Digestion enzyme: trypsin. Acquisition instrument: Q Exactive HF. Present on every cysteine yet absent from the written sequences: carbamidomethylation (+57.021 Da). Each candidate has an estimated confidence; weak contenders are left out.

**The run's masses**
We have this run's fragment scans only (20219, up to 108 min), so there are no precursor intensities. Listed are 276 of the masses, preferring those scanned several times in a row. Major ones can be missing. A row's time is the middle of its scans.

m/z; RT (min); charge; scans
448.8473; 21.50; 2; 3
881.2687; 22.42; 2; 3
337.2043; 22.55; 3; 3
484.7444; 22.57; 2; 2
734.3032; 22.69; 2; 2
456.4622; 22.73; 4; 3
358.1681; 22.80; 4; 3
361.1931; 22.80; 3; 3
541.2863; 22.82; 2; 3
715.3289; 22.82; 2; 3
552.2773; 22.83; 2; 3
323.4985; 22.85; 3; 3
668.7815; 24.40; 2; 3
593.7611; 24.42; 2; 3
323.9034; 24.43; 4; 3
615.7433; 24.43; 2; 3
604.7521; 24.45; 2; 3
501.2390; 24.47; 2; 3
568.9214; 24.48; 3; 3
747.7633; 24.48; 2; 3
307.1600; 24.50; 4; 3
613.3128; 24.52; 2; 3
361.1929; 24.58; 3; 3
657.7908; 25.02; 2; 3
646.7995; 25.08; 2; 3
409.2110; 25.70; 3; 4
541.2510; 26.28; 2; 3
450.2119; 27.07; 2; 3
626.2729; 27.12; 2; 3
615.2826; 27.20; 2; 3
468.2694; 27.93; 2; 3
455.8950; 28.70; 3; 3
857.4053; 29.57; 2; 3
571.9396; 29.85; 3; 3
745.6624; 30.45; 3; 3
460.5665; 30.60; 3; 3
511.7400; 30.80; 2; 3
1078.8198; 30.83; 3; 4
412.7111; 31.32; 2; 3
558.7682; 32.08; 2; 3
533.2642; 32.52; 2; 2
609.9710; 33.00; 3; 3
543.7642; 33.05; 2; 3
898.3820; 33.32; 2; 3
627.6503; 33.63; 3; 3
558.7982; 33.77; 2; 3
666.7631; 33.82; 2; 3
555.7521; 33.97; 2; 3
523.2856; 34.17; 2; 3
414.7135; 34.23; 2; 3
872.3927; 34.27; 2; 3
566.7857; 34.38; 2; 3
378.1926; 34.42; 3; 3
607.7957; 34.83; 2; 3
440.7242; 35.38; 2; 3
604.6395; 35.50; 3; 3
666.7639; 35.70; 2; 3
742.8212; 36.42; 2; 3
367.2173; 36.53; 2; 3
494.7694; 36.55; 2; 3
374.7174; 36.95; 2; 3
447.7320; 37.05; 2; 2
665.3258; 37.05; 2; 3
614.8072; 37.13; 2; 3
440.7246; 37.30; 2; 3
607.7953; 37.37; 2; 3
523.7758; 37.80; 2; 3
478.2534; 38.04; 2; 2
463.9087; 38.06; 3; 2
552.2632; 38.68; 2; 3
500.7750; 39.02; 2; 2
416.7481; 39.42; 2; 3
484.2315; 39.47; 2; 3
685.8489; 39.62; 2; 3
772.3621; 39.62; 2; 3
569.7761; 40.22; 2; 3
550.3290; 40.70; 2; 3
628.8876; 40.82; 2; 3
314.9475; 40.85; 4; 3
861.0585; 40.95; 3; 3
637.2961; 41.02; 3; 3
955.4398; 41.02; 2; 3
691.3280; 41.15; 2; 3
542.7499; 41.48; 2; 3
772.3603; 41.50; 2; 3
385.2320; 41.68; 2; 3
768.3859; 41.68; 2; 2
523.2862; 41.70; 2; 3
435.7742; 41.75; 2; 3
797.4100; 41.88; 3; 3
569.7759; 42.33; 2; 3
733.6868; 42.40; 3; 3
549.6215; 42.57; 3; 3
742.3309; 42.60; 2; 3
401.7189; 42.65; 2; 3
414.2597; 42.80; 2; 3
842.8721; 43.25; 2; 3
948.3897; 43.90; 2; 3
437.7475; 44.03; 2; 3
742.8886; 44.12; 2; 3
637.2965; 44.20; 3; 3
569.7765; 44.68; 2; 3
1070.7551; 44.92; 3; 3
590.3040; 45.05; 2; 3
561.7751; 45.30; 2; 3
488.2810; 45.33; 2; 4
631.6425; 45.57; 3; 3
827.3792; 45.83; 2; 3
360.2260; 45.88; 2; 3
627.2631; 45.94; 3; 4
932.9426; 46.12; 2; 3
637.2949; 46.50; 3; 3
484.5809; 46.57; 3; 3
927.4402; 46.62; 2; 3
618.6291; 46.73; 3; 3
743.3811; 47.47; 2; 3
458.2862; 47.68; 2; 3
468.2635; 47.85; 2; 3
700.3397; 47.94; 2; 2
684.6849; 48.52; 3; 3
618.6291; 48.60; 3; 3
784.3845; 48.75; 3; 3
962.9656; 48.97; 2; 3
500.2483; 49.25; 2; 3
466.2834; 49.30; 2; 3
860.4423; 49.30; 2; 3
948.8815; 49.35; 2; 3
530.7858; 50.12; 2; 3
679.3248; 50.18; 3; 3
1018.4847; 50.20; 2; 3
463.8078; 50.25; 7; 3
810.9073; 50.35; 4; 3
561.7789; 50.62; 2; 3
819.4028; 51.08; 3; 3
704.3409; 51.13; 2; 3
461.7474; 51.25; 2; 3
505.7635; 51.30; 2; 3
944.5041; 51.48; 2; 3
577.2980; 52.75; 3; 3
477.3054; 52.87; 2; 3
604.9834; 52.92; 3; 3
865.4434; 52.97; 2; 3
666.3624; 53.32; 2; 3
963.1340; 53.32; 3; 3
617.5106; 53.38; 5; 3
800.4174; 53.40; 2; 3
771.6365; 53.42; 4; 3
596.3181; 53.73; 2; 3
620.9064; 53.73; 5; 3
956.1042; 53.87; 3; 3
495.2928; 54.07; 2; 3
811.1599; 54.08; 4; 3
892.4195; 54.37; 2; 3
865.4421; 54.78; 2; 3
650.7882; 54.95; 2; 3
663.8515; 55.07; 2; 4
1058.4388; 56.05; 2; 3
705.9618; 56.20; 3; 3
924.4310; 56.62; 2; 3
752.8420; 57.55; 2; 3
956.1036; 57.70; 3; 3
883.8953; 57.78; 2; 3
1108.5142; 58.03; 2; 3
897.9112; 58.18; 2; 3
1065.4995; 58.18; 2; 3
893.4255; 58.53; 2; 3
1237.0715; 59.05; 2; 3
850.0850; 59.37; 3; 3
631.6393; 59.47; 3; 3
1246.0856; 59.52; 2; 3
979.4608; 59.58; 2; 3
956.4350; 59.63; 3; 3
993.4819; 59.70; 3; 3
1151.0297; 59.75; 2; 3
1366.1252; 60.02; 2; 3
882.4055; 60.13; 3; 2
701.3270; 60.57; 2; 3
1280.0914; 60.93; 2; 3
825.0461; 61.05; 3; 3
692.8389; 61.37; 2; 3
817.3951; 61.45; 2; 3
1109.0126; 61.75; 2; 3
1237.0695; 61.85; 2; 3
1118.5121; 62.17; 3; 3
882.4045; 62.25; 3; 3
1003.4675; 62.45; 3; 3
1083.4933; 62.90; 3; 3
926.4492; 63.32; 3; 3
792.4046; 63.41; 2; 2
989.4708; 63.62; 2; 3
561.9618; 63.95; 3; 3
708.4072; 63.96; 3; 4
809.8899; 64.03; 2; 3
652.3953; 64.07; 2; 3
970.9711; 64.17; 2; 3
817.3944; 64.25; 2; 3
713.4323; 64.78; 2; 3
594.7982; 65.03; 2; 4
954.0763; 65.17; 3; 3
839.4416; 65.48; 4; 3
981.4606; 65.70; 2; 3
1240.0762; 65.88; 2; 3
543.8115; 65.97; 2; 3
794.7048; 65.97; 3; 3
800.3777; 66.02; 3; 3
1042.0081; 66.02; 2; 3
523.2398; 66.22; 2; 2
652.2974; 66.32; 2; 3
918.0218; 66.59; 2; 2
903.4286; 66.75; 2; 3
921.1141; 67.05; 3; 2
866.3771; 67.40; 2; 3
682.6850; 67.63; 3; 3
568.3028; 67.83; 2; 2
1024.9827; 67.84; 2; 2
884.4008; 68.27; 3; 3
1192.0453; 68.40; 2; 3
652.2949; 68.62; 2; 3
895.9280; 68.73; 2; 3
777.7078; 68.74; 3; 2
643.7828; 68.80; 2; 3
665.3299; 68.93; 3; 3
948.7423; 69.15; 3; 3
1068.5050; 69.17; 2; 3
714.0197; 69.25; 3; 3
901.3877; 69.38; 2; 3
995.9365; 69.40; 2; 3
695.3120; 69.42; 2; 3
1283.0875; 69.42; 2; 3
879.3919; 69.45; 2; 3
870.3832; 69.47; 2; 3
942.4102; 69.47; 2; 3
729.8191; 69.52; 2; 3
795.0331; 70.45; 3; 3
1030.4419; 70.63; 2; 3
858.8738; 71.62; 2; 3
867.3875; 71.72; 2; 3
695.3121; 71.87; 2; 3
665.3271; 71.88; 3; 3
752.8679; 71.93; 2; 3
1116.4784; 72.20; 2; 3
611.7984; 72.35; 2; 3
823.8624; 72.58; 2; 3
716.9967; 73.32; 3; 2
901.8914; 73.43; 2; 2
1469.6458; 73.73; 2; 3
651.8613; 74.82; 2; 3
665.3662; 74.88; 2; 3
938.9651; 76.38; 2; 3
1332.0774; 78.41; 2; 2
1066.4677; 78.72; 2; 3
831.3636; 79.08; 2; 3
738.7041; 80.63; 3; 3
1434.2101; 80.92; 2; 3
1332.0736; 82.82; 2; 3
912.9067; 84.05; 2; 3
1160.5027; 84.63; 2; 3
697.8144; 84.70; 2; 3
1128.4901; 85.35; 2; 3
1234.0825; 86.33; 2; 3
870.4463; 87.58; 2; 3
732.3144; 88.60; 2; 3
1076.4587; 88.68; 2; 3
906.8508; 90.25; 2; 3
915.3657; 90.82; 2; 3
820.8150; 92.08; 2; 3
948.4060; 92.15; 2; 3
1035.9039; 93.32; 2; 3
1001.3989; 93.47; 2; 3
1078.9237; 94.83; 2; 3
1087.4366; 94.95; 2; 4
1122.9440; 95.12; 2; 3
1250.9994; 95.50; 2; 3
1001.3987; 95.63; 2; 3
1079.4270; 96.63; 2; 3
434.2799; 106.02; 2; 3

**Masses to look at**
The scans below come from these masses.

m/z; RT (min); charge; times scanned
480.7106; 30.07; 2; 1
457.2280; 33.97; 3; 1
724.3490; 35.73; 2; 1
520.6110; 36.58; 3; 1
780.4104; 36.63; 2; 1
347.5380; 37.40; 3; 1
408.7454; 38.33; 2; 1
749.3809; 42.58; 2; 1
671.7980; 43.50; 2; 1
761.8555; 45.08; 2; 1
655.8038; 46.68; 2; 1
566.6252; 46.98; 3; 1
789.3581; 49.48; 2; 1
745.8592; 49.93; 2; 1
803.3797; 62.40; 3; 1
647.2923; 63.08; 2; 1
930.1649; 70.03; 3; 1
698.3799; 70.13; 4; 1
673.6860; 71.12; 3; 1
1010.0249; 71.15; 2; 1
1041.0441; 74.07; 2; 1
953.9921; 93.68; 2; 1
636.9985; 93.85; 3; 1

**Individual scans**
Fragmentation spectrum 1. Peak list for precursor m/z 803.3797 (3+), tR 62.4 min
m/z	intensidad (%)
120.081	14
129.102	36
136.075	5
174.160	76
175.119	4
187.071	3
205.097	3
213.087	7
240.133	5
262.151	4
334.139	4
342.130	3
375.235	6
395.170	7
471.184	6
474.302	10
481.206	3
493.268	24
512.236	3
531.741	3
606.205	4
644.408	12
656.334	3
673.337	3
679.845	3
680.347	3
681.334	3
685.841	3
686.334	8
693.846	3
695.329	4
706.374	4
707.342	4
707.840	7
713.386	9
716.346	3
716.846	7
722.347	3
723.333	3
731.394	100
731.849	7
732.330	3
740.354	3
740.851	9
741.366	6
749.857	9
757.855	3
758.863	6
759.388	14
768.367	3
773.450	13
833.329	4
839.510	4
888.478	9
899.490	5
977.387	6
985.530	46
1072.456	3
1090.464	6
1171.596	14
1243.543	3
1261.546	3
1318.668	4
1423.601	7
Fragment matches: 120.081 [immonium F], 136.075 [immonium Y], 175.119 [y(1)], 240.133 [b(2)-H2O], 262.151 [y(2)], 334.139 [int FGE], 342.130 [int EPD], 375.235 [y(3)], 474.302 [y(4)], 493.268 [y(9)^2], 512.236 [int PDEGI], 606.205 [int PDYDD], 644.408 [y(6)], 773.450 [y(7)], 888.478 [y(8)], 977.387 [b(8)], 985.530 [y(9)], 1072.456 [b(9)-H2O], 1090.464 [b(9)], 1171.596 [y(11)], 1318.668 [y(12)], 1423.601 [b(12)]
Peptide candidates:
1) EKPDYDDNLFGEPDEGIVISR	99%

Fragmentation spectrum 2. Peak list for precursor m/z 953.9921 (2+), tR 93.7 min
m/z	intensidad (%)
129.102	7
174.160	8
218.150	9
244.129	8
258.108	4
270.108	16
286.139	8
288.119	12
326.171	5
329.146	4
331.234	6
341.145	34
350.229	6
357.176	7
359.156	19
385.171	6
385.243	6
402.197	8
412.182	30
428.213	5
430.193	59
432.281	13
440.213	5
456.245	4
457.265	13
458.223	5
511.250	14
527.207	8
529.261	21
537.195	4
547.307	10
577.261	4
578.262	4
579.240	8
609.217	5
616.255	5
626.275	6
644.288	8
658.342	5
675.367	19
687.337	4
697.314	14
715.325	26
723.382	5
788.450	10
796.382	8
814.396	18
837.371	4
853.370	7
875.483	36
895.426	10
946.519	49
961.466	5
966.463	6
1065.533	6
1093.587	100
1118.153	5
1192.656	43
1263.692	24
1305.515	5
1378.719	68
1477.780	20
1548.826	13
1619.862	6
Fragment matches: 129.102 [y(1)-H2O], 218.150 [y(2)], 244.129 [int ATA], 270.108 [b(3)-H2O], 286.139 [int AVD], 288.119 [b(3)], 331.234 [y(3)], 341.145 [b(4)-H2O], 357.176 [int IQD], 359.156 [b(4)], 402.197 [a(5)], 412.182 [b(5)-H2O], 430.193 [b(5)], 432.281 [y(4)], 458.223 [int IQDT], 511.250 [b(6)-H2O], 529.261 [b(6)], 547.307 [y(5)], 626.275 [b(7)-H2O], 644.288 [b(7)], 658.342 [y(6)-NH3], 675.367 [y(6)], 697.314 [b(8)-H2O], 715.325 [b(8)], 788.450 [y(7)], 796.382 [b(9)-H2O], 814.396 [b(9)], 875.483 [y(8)], 946.519 [y(9)], 961.466 [b(10)], 1093.587 [y(10)], 1192.656 [y(11)], 1263.692 [y(12)], 1378.719 [y(13)], 1477.780 [y(14)], 1548.826 [y(15)], 1619.862 [y(16)]
Peptide candidates:
1) DATAAVDAVFASIQDTLAK	99%

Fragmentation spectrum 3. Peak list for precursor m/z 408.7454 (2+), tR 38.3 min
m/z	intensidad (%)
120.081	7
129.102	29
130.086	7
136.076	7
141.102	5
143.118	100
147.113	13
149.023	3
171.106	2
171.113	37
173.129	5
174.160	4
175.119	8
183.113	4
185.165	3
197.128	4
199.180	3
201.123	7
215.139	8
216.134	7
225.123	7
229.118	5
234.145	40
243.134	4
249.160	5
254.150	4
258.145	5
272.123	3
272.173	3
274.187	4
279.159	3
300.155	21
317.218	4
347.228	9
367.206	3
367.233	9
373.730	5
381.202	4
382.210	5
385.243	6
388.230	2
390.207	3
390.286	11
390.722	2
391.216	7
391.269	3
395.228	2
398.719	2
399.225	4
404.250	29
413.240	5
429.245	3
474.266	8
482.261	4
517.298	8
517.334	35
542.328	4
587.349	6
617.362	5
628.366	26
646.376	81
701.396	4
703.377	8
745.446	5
Fragment matches: 129.102 [y(1)-H2O], 130.086 [y(1)-NH3], 143.118 [a(2)], 147.113 [y(1)], 171.113 [b(2)], 173.129 [int IS-CO], 183.113 [int IS-H2O], 201.123 [int IS], 215.139 [int EL-CO], 216.134 [y(2)-H2O], 225.123 [int EL-H2O], 229.118 [int VE], 234.145 [y(2)], 243.134 [int EL], 258.145 [int GIS], 300.155 [b(3)], 347.228 [y(3)], 385.243 [a(4)], 395.228 [b(4)-H2O], 399.225 [int VELG], 404.250 [y(4)], 413.240 [b(4)], 517.334 [y(5)], 628.366 [y(6)-H2O], 646.376 [y(6)], 745.446 [y(7)]
Peptide candidates:
1) AVELGISK	99%

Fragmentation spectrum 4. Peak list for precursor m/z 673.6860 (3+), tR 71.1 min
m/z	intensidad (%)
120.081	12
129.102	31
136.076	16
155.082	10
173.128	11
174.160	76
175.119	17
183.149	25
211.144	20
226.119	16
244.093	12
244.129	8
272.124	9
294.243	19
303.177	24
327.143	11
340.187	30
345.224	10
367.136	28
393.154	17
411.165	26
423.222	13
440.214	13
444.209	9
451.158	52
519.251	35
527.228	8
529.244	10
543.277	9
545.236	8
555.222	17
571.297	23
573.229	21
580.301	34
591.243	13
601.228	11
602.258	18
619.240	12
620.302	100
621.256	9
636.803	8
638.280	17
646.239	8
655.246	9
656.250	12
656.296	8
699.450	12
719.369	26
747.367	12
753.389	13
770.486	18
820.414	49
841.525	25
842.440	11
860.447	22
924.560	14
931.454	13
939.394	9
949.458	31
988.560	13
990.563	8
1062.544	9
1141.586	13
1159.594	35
Fragment matches: 120.081 [immonium F], 155.082 [b(2)-H2O], 175.119 [y(1)], 183.149 [int LP-CO], 211.144 [int LP], 226.119 [b(3)-H2O], 244.129 [b(3)], 272.124 [int AAE], 303.177 [y(2)], 340.187 [int PLE], 444.209 [b(5)], 519.251 [y(4)], 543.277 [b(6)], 571.297 [y(10)-H2O^2], 580.301 [y(10)^2], 620.302 [y(5)], 719.369 [y(6)], 747.367 [b(8)], 820.414 [y(7)], 842.440 [b(9)-H2O], 860.447 [b(9)], 931.454 [y(8)-H2O], 949.458 [y(8)], 1062.544 [y(9)], 1141.586 [y(10)-H2O], 1159.594 [y(10)]
Peptide candidates:
1) ATAAEVFGLPLETVTSEQR	99%

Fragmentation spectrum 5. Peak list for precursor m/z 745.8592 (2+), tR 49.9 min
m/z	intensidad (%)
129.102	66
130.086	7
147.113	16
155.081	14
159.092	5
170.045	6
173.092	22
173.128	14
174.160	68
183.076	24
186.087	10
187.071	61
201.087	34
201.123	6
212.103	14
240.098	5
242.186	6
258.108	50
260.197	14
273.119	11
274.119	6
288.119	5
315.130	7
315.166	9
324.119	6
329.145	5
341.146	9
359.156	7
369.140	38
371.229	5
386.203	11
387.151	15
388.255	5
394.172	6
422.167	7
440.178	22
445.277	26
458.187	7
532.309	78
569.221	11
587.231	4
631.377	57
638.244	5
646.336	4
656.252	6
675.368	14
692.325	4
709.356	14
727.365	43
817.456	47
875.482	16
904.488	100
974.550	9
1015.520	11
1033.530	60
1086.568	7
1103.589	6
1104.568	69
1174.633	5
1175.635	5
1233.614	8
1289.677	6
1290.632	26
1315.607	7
Fragment matches: 129.102 [y(1)-H2O], 130.086 [y(1)-NH3], 147.113 [y(1)], 159.092 [immonium W], 173.092 [a(2)], 183.076 [b(2)-H2O], 186.087 [int GQ], 187.071 [int GE], 201.087 [b(2)], 240.098 [b(3)-H2O], 242.186 [y(2)-H2O], 258.108 [b(3)], 260.197 [y(2)], 273.119 [int SGQ], 274.119 [int SW], 288.119 [int AES], 329.145 [int AGEA], 359.156 [a(4)], 369.140 [b(4)-H2O], 371.229 [y(3)-NH3], 387.151 [b(4)], 388.255 [y(3)], 440.178 [b(5)-H2O], 445.277 [y(4)], 458.187 [b(5)], 532.309 [y(5)], 569.221 [b(6)-H2O], 587.231 [b(6)], 631.377 [y(6)], 656.252 [b(7)-H2O], 817.456 [y(7)], 904.488 [y(8)], 1015.520 [y(9)-H2O], 1033.530 [y(9)], 1104.568 [y(10)], 1233.614 [y(11)], 1290.632 [y(12)]
Peptide candidates:
1) EAGEAESWVSGQIK	99%
Looks chimeric with: SINAEVTNSAIELK, charge 2, m/z 744.90; its peaks: 201.123 [b(2)], 315.166 [b(3)], 386.203 [b(4)], 875.482 [y(8)], 974.550 [y(9)], 1103.589 [y(10)], 1174.633 [y(11)]

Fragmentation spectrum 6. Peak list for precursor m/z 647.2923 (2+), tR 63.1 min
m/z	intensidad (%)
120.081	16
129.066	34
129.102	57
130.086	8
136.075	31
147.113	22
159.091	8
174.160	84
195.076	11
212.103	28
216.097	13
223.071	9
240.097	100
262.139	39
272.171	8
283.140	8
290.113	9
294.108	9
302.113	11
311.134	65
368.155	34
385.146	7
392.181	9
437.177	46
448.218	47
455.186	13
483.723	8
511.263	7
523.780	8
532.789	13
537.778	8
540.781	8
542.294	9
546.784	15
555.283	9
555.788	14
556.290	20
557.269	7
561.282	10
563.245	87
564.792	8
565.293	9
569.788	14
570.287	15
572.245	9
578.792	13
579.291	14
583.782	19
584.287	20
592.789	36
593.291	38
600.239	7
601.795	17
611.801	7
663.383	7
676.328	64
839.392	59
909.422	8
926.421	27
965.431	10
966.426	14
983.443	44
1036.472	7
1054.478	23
Fragment matches: 129.066 [int AG], 129.102 [y(1)-H2O], 130.086 [y(1)-NH3], 136.075 [immonium Y], 147.113 [y(1)], 159.091 [immonium W], 212.103 [a(2)], 216.097 [int AGS], 223.071 [b(2)-NH3], 240.097 [b(2)], 262.139 [y(2)], 283.140 [a(3)], 294.108 [b(3)-NH3], 302.113 [int DW], 311.134 [b(3)], 368.155 [b(4)], 392.181 [int YID], 437.177 [b(5)-H2O], 448.218 [y(3)], 455.186 [b(5)], 563.245 [y(4)], 600.239 [b(6)-H2O], 676.328 [y(5)], 839.392 [y(6)], 926.421 [y(7)], 965.431 [y(8)-H2O], 966.426 [y(8)-NH3], 983.443 [y(8)], 1036.472 [y(9)-H2O], 1054.478 [y(9)]
Peptide candidates:
1) [-17.0265]-QQAGSYIDWDK	99%

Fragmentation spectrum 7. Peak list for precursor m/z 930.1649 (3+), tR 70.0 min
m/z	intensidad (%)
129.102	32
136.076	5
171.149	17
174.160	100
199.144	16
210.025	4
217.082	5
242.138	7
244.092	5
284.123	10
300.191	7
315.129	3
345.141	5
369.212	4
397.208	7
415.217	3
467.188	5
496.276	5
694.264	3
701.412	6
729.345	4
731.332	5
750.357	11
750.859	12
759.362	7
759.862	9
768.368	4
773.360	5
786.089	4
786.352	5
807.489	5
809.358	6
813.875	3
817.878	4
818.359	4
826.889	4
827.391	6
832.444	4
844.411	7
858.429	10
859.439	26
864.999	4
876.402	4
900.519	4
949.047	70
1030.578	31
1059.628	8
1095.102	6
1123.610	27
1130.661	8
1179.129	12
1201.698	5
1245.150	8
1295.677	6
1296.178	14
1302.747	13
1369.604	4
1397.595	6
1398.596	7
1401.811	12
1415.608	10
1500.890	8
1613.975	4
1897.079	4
Fragment matches: 129.102 [y(1)-H2O], 136.076 [immonium Y], 171.149 [a(2)], 199.144 [b(2)], 217.082 [int TD], 244.092 [int DQ], 284.123 [int PAD], 300.191 [b(3)], 315.129 [int QGE], 345.141 [int TDQ], 397.208 [b(4)-H2O], 415.217 [b(4)], 496.276 [int PADLV], 701.412 [y(14)^2], 729.345 [b(7)], 807.489 [y(16)^2], 864.999 [y(17)^2], 900.519 [y(18)^2], 949.047 [y(19)^2], 1030.578 [y(20)^2], 1059.628 [y(10)], 1095.102 [y(21)^2], 1123.610 [y(22)^2], 1130.661 [y(11)], 1179.129 [y(23)-NH3^2], 1201.698 [y(12)], 1245.150 [y(24)^2], 1295.677 [y(25)^2], 1296.178 [y(25)^2+i], 1302.747 [y(13)], 1401.811 [y(14)], 1500.890 [y(15)], 1613.975 [y(16)], 1897.079 [y(19)]
Peptide candidates:
1) VVTDQGEYPADLVVTAAGIRPATGFLK	99%

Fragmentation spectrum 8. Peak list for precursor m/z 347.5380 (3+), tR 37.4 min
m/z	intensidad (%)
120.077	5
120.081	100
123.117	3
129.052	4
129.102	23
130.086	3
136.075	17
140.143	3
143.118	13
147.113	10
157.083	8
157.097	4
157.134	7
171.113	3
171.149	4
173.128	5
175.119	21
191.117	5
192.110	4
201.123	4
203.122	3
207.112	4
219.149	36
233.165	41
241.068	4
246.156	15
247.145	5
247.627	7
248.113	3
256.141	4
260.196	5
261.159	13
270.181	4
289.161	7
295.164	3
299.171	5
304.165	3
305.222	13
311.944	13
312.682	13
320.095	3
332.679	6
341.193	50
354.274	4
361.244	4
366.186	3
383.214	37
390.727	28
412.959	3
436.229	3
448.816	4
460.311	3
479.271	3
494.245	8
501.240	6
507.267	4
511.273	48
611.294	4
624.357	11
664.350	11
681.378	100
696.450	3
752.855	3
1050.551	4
Fragment matches: 120.081 [immonium F], 129.102 [int VG-CO], 143.118 [int GL-CO], 157.097 [int VG], 171.113 [int GL], 175.119 [y(1)], 192.110 [y(3)^2], 219.149 [int FV-CO], 233.165 [a(2)], 246.156 [y(2)], 247.145 [int FV], 247.627 [y(4)-NH3^2], 256.141 [y(4)^2], 261.159 [b(2)], 270.181 [int VGL], 299.171 [int GLQ], 304.165 [y(5)-NH3^2], 312.682 [y(5)^2], 332.679 [y(6)-NH3^2], 341.193 [y(6)^2], 366.186 [y(3)-NH3], 383.214 [y(3)], 390.727 [y(7)^2], 436.229 [int GLQH], 494.245 [y(4)-NH3], 511.273 [y(4)], 624.357 [y(5)], 664.350 [y(6)-NH3], 681.378 [y(6)]
Peptide candidates:
1) LFVGLQHAR	99%

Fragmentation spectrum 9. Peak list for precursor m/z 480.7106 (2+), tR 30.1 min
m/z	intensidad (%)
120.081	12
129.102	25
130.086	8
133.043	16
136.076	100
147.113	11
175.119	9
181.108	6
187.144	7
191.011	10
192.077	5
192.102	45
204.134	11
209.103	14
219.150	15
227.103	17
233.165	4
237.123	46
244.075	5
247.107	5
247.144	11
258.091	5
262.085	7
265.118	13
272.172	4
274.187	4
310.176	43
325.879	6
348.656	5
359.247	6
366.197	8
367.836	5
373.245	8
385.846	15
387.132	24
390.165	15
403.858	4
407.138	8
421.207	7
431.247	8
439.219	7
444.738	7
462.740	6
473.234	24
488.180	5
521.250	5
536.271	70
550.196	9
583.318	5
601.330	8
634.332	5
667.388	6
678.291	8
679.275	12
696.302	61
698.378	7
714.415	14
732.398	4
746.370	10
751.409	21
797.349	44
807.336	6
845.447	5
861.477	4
Fragment matches: 129.102 [y(1)-H2O], 130.086 [y(1)-NH3], 133.043 [immonium C(cam)], 136.076 [immonium Y], 147.113 [y(1)], 227.103 [int PE], 237.123 [a(2)], 244.075 [int TC-H2O], 247.107 [b(2)-H2O], 258.091 [int CP], 262.085 [int TC], 265.118 [b(2)], 310.176 [y(2)], 348.656 [y(5)^2], 387.132 [int CPE], 390.165 [int PEY], 407.138 [b(3)-H2O], 421.207 [y(3)-H2O], 439.219 [y(3)], 488.180 [int TCPE], 536.271 [y(4)], 550.196 [int CPEY], 678.291 [y(5)-H2O], 679.275 [y(5)-NH3], 696.302 [y(5)], 797.349 [y(6)]
Peptide candidates:
1) YTCPEYK	99%

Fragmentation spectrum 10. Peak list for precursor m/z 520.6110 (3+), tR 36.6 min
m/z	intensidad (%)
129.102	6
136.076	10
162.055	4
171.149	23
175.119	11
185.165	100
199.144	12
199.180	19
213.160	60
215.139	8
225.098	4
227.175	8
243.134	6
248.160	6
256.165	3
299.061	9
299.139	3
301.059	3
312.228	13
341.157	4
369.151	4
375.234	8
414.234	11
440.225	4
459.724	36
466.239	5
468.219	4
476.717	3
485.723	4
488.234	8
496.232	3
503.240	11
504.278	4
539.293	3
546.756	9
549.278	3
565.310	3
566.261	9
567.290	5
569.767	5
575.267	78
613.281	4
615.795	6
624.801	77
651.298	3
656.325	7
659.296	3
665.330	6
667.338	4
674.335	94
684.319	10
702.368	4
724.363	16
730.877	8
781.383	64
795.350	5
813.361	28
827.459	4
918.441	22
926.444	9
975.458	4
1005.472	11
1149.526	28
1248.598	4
Fragment matches: 136.076 [immonium Y], 171.149 [int VV-CO], 175.119 [y(1)], 185.165 [a(2)], 199.144 [int VV], 213.160 [b(2)], 225.098 [int SH], 256.165 [int VVG], 312.228 [b(3)], 369.151 [int GSSH], 375.234 [y(3)], 459.724 [y(8)^2], 503.240 [y(9)^2], 504.278 [y(4)], 546.756 [y(10)^2], 566.261 [y(11)-H2O^2], 575.267 [y(11)^2], 615.795 [y(12)-H2O^2], 624.801 [y(12)^2], 665.330 [y(13)-H2O^2], 667.338 [y(5)], 674.335 [y(13)^2], 724.363 [y(6)], 730.877 [y(14)^2], 781.383 [y(7)], 918.441 [y(8)], 1005.472 [y(9)], 1149.526 [y(11)], 1248.598 [y(12)]
Peptide candidates:
1) VIVVGSSHGGYETVR	99%

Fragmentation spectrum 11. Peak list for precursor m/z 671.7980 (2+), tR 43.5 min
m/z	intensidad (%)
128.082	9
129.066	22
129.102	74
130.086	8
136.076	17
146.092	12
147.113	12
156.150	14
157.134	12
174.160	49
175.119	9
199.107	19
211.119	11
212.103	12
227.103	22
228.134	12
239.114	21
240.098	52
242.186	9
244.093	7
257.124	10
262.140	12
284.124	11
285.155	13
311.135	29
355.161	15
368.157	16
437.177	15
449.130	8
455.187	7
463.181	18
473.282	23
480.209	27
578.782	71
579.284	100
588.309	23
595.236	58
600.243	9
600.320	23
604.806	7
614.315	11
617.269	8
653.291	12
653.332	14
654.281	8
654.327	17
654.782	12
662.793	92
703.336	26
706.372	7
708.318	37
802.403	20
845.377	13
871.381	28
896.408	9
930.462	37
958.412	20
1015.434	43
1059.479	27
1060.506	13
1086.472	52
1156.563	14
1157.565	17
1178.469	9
Fragment matches: 129.066 [int AG], 129.102 [y(1)-H2O], 130.086 [y(1)-NH3], 136.076 [immonium Y], 147.113 [y(1)], 239.114 [b(2)-H2O], 240.098 [b(2)-NH3], 257.124 [b(2)], 262.140 [y(2)], 311.135 [b(3)-NH3], 368.157 [b(4)-NH3], 449.130 [int DW[+31.9898]D], 455.187 [b(5)-NH3], 463.181 [y(3)-NH3], 480.209 [y(3)], 595.236 [y(4)], 617.269 [b(6)-H2O], 662.793 [precursor-H2O^2], 708.318 [y(5)], 845.377 [b(8)-H2O], 871.381 [y(6)], 958.412 [y(7)], 1015.434 [y(8)], 1086.472 [y(9)], 1178.469 [b(10)-H2O]
Peptide candidates:
1) QQAGSYIDW[+31.9898]DK	90%

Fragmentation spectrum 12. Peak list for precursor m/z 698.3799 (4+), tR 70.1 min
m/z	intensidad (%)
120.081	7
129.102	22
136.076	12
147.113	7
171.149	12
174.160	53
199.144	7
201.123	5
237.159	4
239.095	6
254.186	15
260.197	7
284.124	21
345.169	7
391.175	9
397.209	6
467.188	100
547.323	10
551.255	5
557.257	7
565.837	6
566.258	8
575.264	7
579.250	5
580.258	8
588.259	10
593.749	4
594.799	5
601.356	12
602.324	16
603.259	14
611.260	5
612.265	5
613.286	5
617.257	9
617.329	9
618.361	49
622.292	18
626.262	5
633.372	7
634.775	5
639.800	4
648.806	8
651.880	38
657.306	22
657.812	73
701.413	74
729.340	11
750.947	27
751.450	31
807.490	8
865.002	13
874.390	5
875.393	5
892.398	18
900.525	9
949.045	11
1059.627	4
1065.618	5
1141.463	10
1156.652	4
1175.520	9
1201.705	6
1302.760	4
Fragment matches: 120.081 [immonium F], 129.102 [y(1)-H2O], 136.076 [immonium Y], 147.113 [y(1)], 171.149 [a(2)], 199.144 [b(2)], 201.123 [int VT], 260.197 [y(2)], 284.124 [int PAD], 397.209 [b(4)-H2O], 547.323 [y(5)-H2O], 565.837 [y(11)^2], 601.356 [y(12)^2], 618.361 [y(6)-H2O], 651.880 [y(13)^2], 701.413 [y(14)^2], 729.340 [b(7)], 750.947 [y(15)^2], 751.450 [y(15)^2+i], 807.490 [y(16)^2], 865.002 [y(17)^2], 874.390 [b(8)-H2O], 875.393 [b(8)-H2O+i], 892.398 [b(8)], 900.525 [y(18)^2], 949.045 [y(19)^2], 1059.627 [y(10)], 1175.520 [b(11)], 1201.705 [y(12)], 1302.760 [y(13)]
Peptide candidates:
1) VVTDQGEYPADLVVTAAGIRPATGFLK isolated at M+2	99%

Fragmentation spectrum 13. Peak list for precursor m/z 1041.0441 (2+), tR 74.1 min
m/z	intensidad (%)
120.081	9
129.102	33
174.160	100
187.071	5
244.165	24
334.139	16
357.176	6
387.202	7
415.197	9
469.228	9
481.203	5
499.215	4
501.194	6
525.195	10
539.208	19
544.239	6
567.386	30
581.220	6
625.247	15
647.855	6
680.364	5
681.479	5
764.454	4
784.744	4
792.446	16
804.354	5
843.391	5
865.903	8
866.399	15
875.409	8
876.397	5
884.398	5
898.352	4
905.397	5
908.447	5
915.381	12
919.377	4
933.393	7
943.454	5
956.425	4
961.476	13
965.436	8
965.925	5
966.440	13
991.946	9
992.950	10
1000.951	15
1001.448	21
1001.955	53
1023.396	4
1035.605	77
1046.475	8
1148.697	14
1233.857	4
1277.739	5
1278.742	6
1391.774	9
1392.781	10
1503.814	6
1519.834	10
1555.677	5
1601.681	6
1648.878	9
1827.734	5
Fragment matches: 120.081 [immonium F], 129.102 [y(1)-H2O], 187.071 [b(2)], 244.165 [y(2)], 334.139 [b(3)], 357.176 [int VEQ], 415.197 [b(4)-H2O], 469.228 [int EIPE], 501.194 [int EQNE], 544.239 [b(5)-H2O], 567.386 [y(5)], 804.354 [b(7)], 905.397 [a(8)], 915.381 [b(8)-H2O], 933.393 [b(8)], 1035.605 [y(9)], 1046.475 [b(9)], 1148.697 [y(10)], 1277.739 [y(11)], 1278.742 [y(11)+i], 1391.774 [y(12)], 1392.781 [y(12)+i], 1519.834 [y(13)], 1648.878 [y(14)]
Peptide candidates:
1) EGFVEQNEIPEELPLLPK	99%

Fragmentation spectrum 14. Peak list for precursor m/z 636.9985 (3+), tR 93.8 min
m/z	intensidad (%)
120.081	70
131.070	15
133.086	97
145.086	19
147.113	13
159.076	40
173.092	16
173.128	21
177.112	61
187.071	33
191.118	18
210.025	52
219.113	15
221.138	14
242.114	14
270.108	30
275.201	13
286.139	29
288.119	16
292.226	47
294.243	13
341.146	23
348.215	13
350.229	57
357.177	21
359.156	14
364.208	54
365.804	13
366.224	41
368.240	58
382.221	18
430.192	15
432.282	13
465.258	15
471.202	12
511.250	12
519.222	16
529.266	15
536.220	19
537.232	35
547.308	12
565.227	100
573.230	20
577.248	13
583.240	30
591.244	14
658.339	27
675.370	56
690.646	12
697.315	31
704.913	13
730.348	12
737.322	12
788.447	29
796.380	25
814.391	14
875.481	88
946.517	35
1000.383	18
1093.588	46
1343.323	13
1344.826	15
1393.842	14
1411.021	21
Fragment matches: 120.081 [immonium F], 147.113 [y(1)], 159.076 [a(2)], 187.071 [b(2)], 270.108 [b(3)-H2O], 286.139 [int AVD], 288.119 [b(3)], 341.146 [b(4)-H2O], 357.177 [int IQD], 359.156 [b(4)], 430.192 [b(5)], 432.282 [y(4)], 511.250 [b(6)-H2O], 529.266 [b(6)], 547.308 [y(5)], 658.339 [y(6)-NH3], 675.370 [y(6)], 697.315 [b(8)-H2O], 788.447 [y(7)], 796.380 [b(9)-H2O], 814.391 [b(9)], 875.481 [y(8)], 946.517 [y(9)], 1093.588 [y(10)]
Peptide candidates:
1) DATAAVDAVFASIQDTLAK isolated at M+2	99%

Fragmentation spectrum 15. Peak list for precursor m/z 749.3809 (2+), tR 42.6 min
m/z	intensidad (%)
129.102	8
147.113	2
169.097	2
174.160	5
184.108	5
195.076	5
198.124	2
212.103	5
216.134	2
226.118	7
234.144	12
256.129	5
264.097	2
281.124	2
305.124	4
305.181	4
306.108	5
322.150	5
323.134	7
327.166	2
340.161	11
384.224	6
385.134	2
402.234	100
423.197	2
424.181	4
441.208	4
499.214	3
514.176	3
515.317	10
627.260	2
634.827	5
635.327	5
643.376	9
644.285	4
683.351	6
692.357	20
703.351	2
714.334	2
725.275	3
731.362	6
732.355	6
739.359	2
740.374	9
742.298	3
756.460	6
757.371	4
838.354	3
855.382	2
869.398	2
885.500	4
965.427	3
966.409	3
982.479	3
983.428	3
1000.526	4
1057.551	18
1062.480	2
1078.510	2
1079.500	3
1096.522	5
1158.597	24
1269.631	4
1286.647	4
Fragment matches: 129.102 [y(1)-H2O], 147.113 [y(1)], 169.097 [int PA], 184.108 [a(2)], 195.076 [b(2)-NH3], 198.124 [int PQ-CO], 212.103 [b(2)], 216.134 [y(2)-H2O], 226.118 [int PQ], 234.144 [y(2)], 256.129 [int PAS], 305.181 [y(3)], 322.150 [b(3)-H2O], 323.134 [b(3)-NH3], 327.166 [int PQT], 340.161 [b(3)], 384.224 [y(4)-H2O], 402.234 [y(4)], 423.197 [b(4)-H2O], 424.181 [b(4)-NH3], 441.208 [b(4)], 499.214 [int PQTGD], 515.317 [y(5)], 634.827 [y(12)-H2O^2], 635.327 [y(12)-H2O^2+i], 643.376 [y(6)], 683.351 [y(13)-H2O^2], 692.357 [y(13)^2], 725.275 [b(7)-NH3], 740.374 [precursor-H2O^2], 742.298 [b(7)], 756.460 [y(7)], 838.354 [b(8)-NH3], 855.382 [b(8)], 885.500 [y(8)], 965.427 [b(9)-H2O], 966.409 [b(9)-NH3], 1000.526 [y(9)], 1057.551 [y(10)], 1078.510 [b(10)-H2O], 1079.500 [b(10)-NH3], 1096.522 [b(10)], 1158.597 [y(11)], 1269.631 [y(12)-NH3], 1286.647 [y(12)]
Peptide candidates:
1) NPQTGDEIQIPASK	99%

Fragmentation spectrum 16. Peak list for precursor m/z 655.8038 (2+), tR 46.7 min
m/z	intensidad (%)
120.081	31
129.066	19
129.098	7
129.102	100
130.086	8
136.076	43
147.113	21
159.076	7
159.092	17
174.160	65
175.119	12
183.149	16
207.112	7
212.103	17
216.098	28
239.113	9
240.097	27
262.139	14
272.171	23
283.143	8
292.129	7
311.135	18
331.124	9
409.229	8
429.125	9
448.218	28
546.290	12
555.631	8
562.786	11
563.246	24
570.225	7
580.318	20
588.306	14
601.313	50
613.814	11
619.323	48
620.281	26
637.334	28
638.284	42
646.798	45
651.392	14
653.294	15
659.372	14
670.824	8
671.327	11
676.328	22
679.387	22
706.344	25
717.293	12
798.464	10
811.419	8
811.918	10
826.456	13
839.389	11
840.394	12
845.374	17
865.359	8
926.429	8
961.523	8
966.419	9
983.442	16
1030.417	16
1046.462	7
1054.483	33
Relative to scan 6, the neutral mass is about 17.02 Da heavier. The peaks in common include that scan's y(2), y(3), y(4), y(5), y(6), y(7), y(8) and y(9).
Fragment matches: 129.102 [y(1)-H2O], 130.086 [y(1)-NH3], 136.076 [immonium Y], 147.113 [y(1)], 159.092 [immonium W], 216.098 [int AGS], 239.113 [b(2)-H2O], 240.097 [b(2)-NH3], 262.139 [y(2)], 311.135 [b(3)-NH3], 448.218 [y(3)], 563.246 [y(4)], 646.798 [precursor-H2O^2], 676.328 [y(5)], 839.389 [y(6)], 840.394 [y(6)+i], 845.374 [b(8)-H2O], 926.429 [y(7)], 966.419 [y(8)-NH3], 983.442 [y(8)], 1054.483 [y(9)]
Peptide candidates:
1) QQAGSYIDWDK	99%

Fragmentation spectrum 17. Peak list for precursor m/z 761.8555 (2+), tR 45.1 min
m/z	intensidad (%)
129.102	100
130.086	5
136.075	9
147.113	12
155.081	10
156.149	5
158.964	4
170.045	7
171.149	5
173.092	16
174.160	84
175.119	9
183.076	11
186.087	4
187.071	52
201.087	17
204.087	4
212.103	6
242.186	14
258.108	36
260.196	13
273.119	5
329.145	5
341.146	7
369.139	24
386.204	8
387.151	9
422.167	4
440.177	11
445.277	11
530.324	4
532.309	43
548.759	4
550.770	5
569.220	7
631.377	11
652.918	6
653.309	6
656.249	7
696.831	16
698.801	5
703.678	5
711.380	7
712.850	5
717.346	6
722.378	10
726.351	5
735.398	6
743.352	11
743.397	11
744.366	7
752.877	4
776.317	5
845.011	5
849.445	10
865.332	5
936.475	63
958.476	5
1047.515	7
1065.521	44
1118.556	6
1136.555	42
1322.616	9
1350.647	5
Relative to scan 5, the neutral mass is about 31.99 Da heavier. The peaks in common include that scan's b(2), b(3), b(4), y(1), y(2), y(4), y(5) and y(6). Shifted by that mass: scan 5's y(7) to 849.445, y(8) to 936.475, y(9) to 1065.521, y(10) to 1136.555, y(12) to 1322.616.
Fragment matches: 129.102 [y(1)-H2O], 130.086 [y(1)-NH3], 147.113 [y(1)], 173.092 [a(2)], 183.076 [b(2)-H2O], 186.087 [int GQ], 187.071 [int GE], 201.087 [b(2)], 242.186 [y(2)-H2O], 258.108 [b(3)], 260.196 [y(2)], 273.119 [int SGQ], 329.145 [int AGEA], 369.139 [b(4)-H2O], 386.204 [int SGQI], 387.151 [b(4)], 440.177 [b(5)-H2O], 445.277 [y(4)], 532.309 [y(5)], 569.220 [b(6)-H2O], 631.377 [y(6)], 656.249 [b(7)-H2O], 849.445 [y(7)], 936.475 [y(8)], 1047.515 [y(9)-H2O], 1065.521 [y(9)], 1118.556 [y(10)-H2O], 1136.555 [y(10)], 1322.616 [y(12)]
Peptide candidates:
1) EAGEAESW[+31.9898]VSGQIK	90%

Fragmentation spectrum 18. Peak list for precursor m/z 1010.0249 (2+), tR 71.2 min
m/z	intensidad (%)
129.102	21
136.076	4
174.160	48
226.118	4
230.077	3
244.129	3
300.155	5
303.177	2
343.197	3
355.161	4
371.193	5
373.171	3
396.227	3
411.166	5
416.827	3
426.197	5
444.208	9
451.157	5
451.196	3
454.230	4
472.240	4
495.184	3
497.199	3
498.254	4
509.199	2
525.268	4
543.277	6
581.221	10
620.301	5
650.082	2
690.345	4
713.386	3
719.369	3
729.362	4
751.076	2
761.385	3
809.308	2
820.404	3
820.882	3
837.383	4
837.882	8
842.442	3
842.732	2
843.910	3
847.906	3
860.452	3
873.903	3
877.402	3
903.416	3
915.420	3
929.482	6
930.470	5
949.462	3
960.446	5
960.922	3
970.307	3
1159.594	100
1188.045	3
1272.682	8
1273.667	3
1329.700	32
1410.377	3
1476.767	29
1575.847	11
The same neutral mass as scan 4, at another charge and at about the same time. Recurring here: scan 4's b(5), b(6), b(9), y(2), y(5), y(6), y(8) and y(10).
Fragment matches: 226.118 [b(3)-H2O], 244.129 [b(3)], 300.155 [int AEV], 303.177 [y(2)], 371.193 [int AAEV], 373.171 [int TAAE], 426.197 [b(5)-H2O], 444.208 [b(5)], 525.268 [b(6)-H2O], 543.277 [b(6)], 620.301 [y(5)], 690.345 [b(7)], 719.369 [y(6)], 729.362 [b(8)-H2O], 842.442 [b(9)-H2O], 860.452 [b(9)], 949.462 [y(8)], 1159.594 [y(10)], 1272.682 [y(11)], 1329.700 [y(12)], 1476.767 [y(13)], 1575.847 [y(14)]
Peptide candidates:
1) ATAAEVFGLPLETVTSEQR	95%

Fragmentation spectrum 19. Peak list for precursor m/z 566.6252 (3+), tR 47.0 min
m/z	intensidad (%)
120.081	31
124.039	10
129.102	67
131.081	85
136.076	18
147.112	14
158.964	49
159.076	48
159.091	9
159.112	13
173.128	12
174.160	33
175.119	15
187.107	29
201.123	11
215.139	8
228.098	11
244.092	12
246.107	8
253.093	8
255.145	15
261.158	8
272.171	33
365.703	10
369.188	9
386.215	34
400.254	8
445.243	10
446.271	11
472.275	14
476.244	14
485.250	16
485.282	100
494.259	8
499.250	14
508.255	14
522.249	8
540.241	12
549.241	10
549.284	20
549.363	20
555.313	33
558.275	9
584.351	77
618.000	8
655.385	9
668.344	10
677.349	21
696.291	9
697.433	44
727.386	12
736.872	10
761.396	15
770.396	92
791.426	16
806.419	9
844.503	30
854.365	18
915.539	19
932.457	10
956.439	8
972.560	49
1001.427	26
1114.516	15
Fragment matches: 120.081 [immonium F], 131.081 [a(2)], 159.076 [b(2)], 159.112 [int SV-CO], 175.119 [y(1)], 187.107 [int SV], 228.098 [b(3)-H2O], 246.107 [b(3)], 253.093 [int DH], 255.145 [y(2)-NH3], 261.158 [int FL], 272.171 [y(2)], 369.188 [y(3)-NH3], 386.215 [y(3)], 485.282 [y(4)], 555.313 [y(10)^2], 584.351 [y(5)], 668.344 [y(12)-H2O^2], 677.349 [y(12)^2], 697.433 [y(6)], 761.396 [y(14)-H2O^2], 770.396 [y(14)^2], 844.503 [y(7)], 854.365 [b(9)], 915.539 [y(8)], 972.560 [y(9)], 1001.427 [b(10)], 1114.516 [b(11)]
Peptide candidates:
1) SASVEDHGAFLVVNPR	99%

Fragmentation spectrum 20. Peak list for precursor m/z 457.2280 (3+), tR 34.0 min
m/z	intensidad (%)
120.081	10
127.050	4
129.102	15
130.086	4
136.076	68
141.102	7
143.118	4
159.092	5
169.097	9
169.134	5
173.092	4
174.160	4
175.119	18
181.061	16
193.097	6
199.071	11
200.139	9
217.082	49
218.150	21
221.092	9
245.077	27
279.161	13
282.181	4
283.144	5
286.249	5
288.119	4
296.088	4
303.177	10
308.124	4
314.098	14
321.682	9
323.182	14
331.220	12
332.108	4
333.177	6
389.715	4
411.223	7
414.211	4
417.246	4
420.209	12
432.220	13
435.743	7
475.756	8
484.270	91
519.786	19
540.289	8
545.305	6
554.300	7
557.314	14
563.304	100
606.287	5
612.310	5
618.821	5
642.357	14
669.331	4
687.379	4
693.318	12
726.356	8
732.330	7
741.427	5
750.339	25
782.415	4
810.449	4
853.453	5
Fragment matches: 141.102 [int AP-CO], 169.097 [int AP], 175.119 [y(1)], 217.082 [a(2)], 245.077 [b(2)], 279.161 [y(4)^2], 282.181 [int PAL], 288.119 [int ESA], 314.098 [b(3)-H2O], 331.220 [y(2)], 332.108 [b(3)], 411.223 [int PALE], 435.743 [y(7)^2], 475.756 [y(8)-NH3^2], 484.270 [y(8)^2], 519.786 [y(9)^2], 540.289 [y(4)-NH3], 554.300 [y(10)-H2O^2], 557.314 [y(4)], 563.304 [y(10)^2], 618.821 [y(11)-H2O^2], 669.331 [y(5)-NH3], 782.415 [y(6)-NH3], 853.453 [y(7)-NH3]
Peptide candidates:
1) DESAPALEPERR	99%

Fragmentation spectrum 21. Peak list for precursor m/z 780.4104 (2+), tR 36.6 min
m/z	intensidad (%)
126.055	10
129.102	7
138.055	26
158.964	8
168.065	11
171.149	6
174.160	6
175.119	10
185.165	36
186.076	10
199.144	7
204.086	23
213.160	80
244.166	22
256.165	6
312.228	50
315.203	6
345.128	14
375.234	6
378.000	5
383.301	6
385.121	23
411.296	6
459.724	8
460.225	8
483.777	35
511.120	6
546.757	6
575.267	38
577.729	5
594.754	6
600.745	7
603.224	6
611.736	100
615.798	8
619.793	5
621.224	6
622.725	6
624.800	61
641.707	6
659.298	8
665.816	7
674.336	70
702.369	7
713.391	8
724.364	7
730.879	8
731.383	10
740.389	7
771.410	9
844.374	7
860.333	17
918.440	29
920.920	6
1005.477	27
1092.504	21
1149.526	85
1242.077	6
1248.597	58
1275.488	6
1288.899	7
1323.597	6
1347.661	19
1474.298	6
Same neutral mass as scan 10, in a different charge state and at about the same time. Recurring here: scan 10's y(9), y(10)^2, y(11), y(11)^2, y(12), y(12)^2, y(13)^2 and y(14)^2.
Fragment matches: 171.149 [int VV-CO], 175.119 [y(1)], 185.165 [a(2)], 199.144 [int VV], 213.160 [b(2)], 256.165 [int VVG], 312.228 [b(3)], 375.234 [y(3)], 383.301 [a(4)], 411.296 [b(4)], 459.724 [y(8)^2], 460.225 [y(8)^2+i], 546.757 [y(10)^2], 575.267 [y(11)^2], 615.798 [y(12)-H2O^2], 624.800 [y(12)^2], 665.816 [y(13)-NH3^2], 674.336 [y(13)^2], 724.364 [y(6)], 730.879 [y(14)^2], 731.383 [y(14)^2+i], 771.410 [precursor-H2O^2], 918.440 [y(8)], 1005.477 [y(9)], 1092.504 [y(10)], 1149.526 [y(11)], 1248.597 [y(12)], 1347.661 [y(13)]
Peptide candidates:
1) VIVVGSSHGGYETVR	99%

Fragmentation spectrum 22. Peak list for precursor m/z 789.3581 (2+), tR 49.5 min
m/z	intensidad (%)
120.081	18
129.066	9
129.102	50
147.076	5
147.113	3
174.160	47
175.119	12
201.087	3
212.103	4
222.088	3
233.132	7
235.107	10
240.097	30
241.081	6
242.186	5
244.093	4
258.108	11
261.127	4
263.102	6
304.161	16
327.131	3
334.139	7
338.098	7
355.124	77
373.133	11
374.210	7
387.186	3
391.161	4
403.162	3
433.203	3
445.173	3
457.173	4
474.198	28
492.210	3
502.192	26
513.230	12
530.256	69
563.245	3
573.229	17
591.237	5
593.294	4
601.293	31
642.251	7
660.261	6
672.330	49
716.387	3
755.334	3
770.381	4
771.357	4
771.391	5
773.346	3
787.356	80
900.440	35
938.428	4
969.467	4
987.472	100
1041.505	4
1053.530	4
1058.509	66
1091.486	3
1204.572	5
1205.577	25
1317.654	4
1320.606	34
Fragment matches: 120.081 [immonium F], 175.119 [y(1)], 235.107 [int DF-CO], 240.097 [b(2)-H2O], 241.081 [b(2)-NH3], 244.093 [int QD], 258.108 [b(2)], 263.102 [int DF], 304.161 [y(2)], 334.139 [int DFA], 355.124 [b(3)-H2O], 373.133 [b(3)], 387.186 [int ASID], 391.161 [int QDF], 433.203 [y(3)], 502.192 [b(4)-H2O], 513.230 [y(4)-NH3], 530.256 [y(4)], 563.245 [a(5)], 573.229 [b(5)-H2O], 591.237 [b(5)], 601.293 [y(5)], 660.261 [b(6)-H2O], 672.330 [y(6)], 773.346 [b(7)-H2O], 787.356 [y(7)], 900.440 [y(8)], 969.467 [y(9)-H2O], 987.472 [y(9)], 1058.509 [y(10)], 1205.577 [y(11)], 1320.606 [y(12)]
Peptide candidates:
1) EQDFASIDAAPEER	99%

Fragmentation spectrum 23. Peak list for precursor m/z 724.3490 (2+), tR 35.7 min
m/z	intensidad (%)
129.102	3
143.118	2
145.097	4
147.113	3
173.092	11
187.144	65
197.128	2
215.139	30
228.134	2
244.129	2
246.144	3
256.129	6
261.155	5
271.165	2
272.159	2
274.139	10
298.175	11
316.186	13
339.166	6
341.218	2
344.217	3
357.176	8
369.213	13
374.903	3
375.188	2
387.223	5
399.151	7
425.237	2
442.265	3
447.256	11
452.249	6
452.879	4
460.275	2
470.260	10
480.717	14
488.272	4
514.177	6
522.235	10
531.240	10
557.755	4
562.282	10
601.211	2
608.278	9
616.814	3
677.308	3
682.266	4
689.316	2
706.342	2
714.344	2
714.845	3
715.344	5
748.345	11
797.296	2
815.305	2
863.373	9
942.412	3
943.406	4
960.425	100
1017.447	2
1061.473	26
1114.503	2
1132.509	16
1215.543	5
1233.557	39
Fragment matches: 129.102 [y(1)-H2O], 145.097 [int TA-CO], 147.113 [y(1)], 173.092 [int TA], 187.144 [a(2)], 197.128 [b(2)-H2O], 215.139 [b(2)], 244.129 [y(2)-NH3], 256.129 [int TAT-H2O], 261.155 [y(2)], 274.139 [int TAT], 298.175 [b(3)-H2O], 316.186 [b(3)], 369.213 [b(4)-H2O], 387.223 [b(4)], 399.151 [int PDAD], 447.256 [y(4)], 460.275 [a(5)], 470.260 [b(5)-H2O], 480.717 [y(9)^2], 488.272 [b(5)], 514.177 [int PDADD], 522.235 [y(10)-H2O^2], 531.240 [y(10)^2], 557.755 [y(11)-H2O^2], 562.282 [y(5)], 601.211 [int PDADDS], 608.278 [y(12)-H2O^2], 677.308 [y(6)], 715.344 [precursor-H2O^2], 748.345 [y(7)], 863.373 [y(8)], 942.412 [y(9)-H2O], 943.406 [y(9)-NH3], 960.425 [y(9)], 1061.473 [y(10)], 1114.503 [y(11)-H2O], 1132.509 [y(11)], 1215.543 [y(12)-H2O], 1233.557 [y(12)]
Peptide candidates:
1) TITATPDADDSVNK	99%

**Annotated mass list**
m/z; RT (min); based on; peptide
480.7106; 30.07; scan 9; YTCPEYK
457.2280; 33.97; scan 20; DESAPALEPERR
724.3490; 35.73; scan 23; TITATPDADDSVNK
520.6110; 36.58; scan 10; VIVVGSSHGGYETVR
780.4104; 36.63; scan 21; VIVVGSSHGGYETVR
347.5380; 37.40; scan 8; LFVGLQHAR
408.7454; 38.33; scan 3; AVELGISK
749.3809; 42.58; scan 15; NPQTGDEIQIPASK
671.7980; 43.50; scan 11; QQAGSYIDW[+31.9898]DK
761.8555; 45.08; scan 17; EAGEAESW[+31.9898]VSGQIK
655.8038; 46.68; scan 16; QQAGSYIDWDK
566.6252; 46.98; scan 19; SASVEDHGAFLVVNPR
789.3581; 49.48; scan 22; EQDFASIDAAPEER
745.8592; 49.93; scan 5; EAGEAESWVSGQIK
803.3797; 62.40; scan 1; EKPDYDDNLFGEPDEGIVISR
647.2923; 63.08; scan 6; [-17.0265]-QQAGSYIDWDK
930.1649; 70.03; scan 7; VVTDQGEYPADLVVTAAGIRPATGFLK
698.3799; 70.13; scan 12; VVTDQGEYPADLVVTAAGIRPATGFLK isolated at M+2
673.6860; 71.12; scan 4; ATAAEVFGLPLETVTSEQR
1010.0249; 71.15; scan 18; ATAAEVFGLPLETVTSEQR
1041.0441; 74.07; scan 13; EGFVEQNEIPEELPLLPK
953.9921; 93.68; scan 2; DATAAVDAVFASIQDTLAK
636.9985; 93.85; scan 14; DATAAVDAVFASIQDTLAK isolated at M+2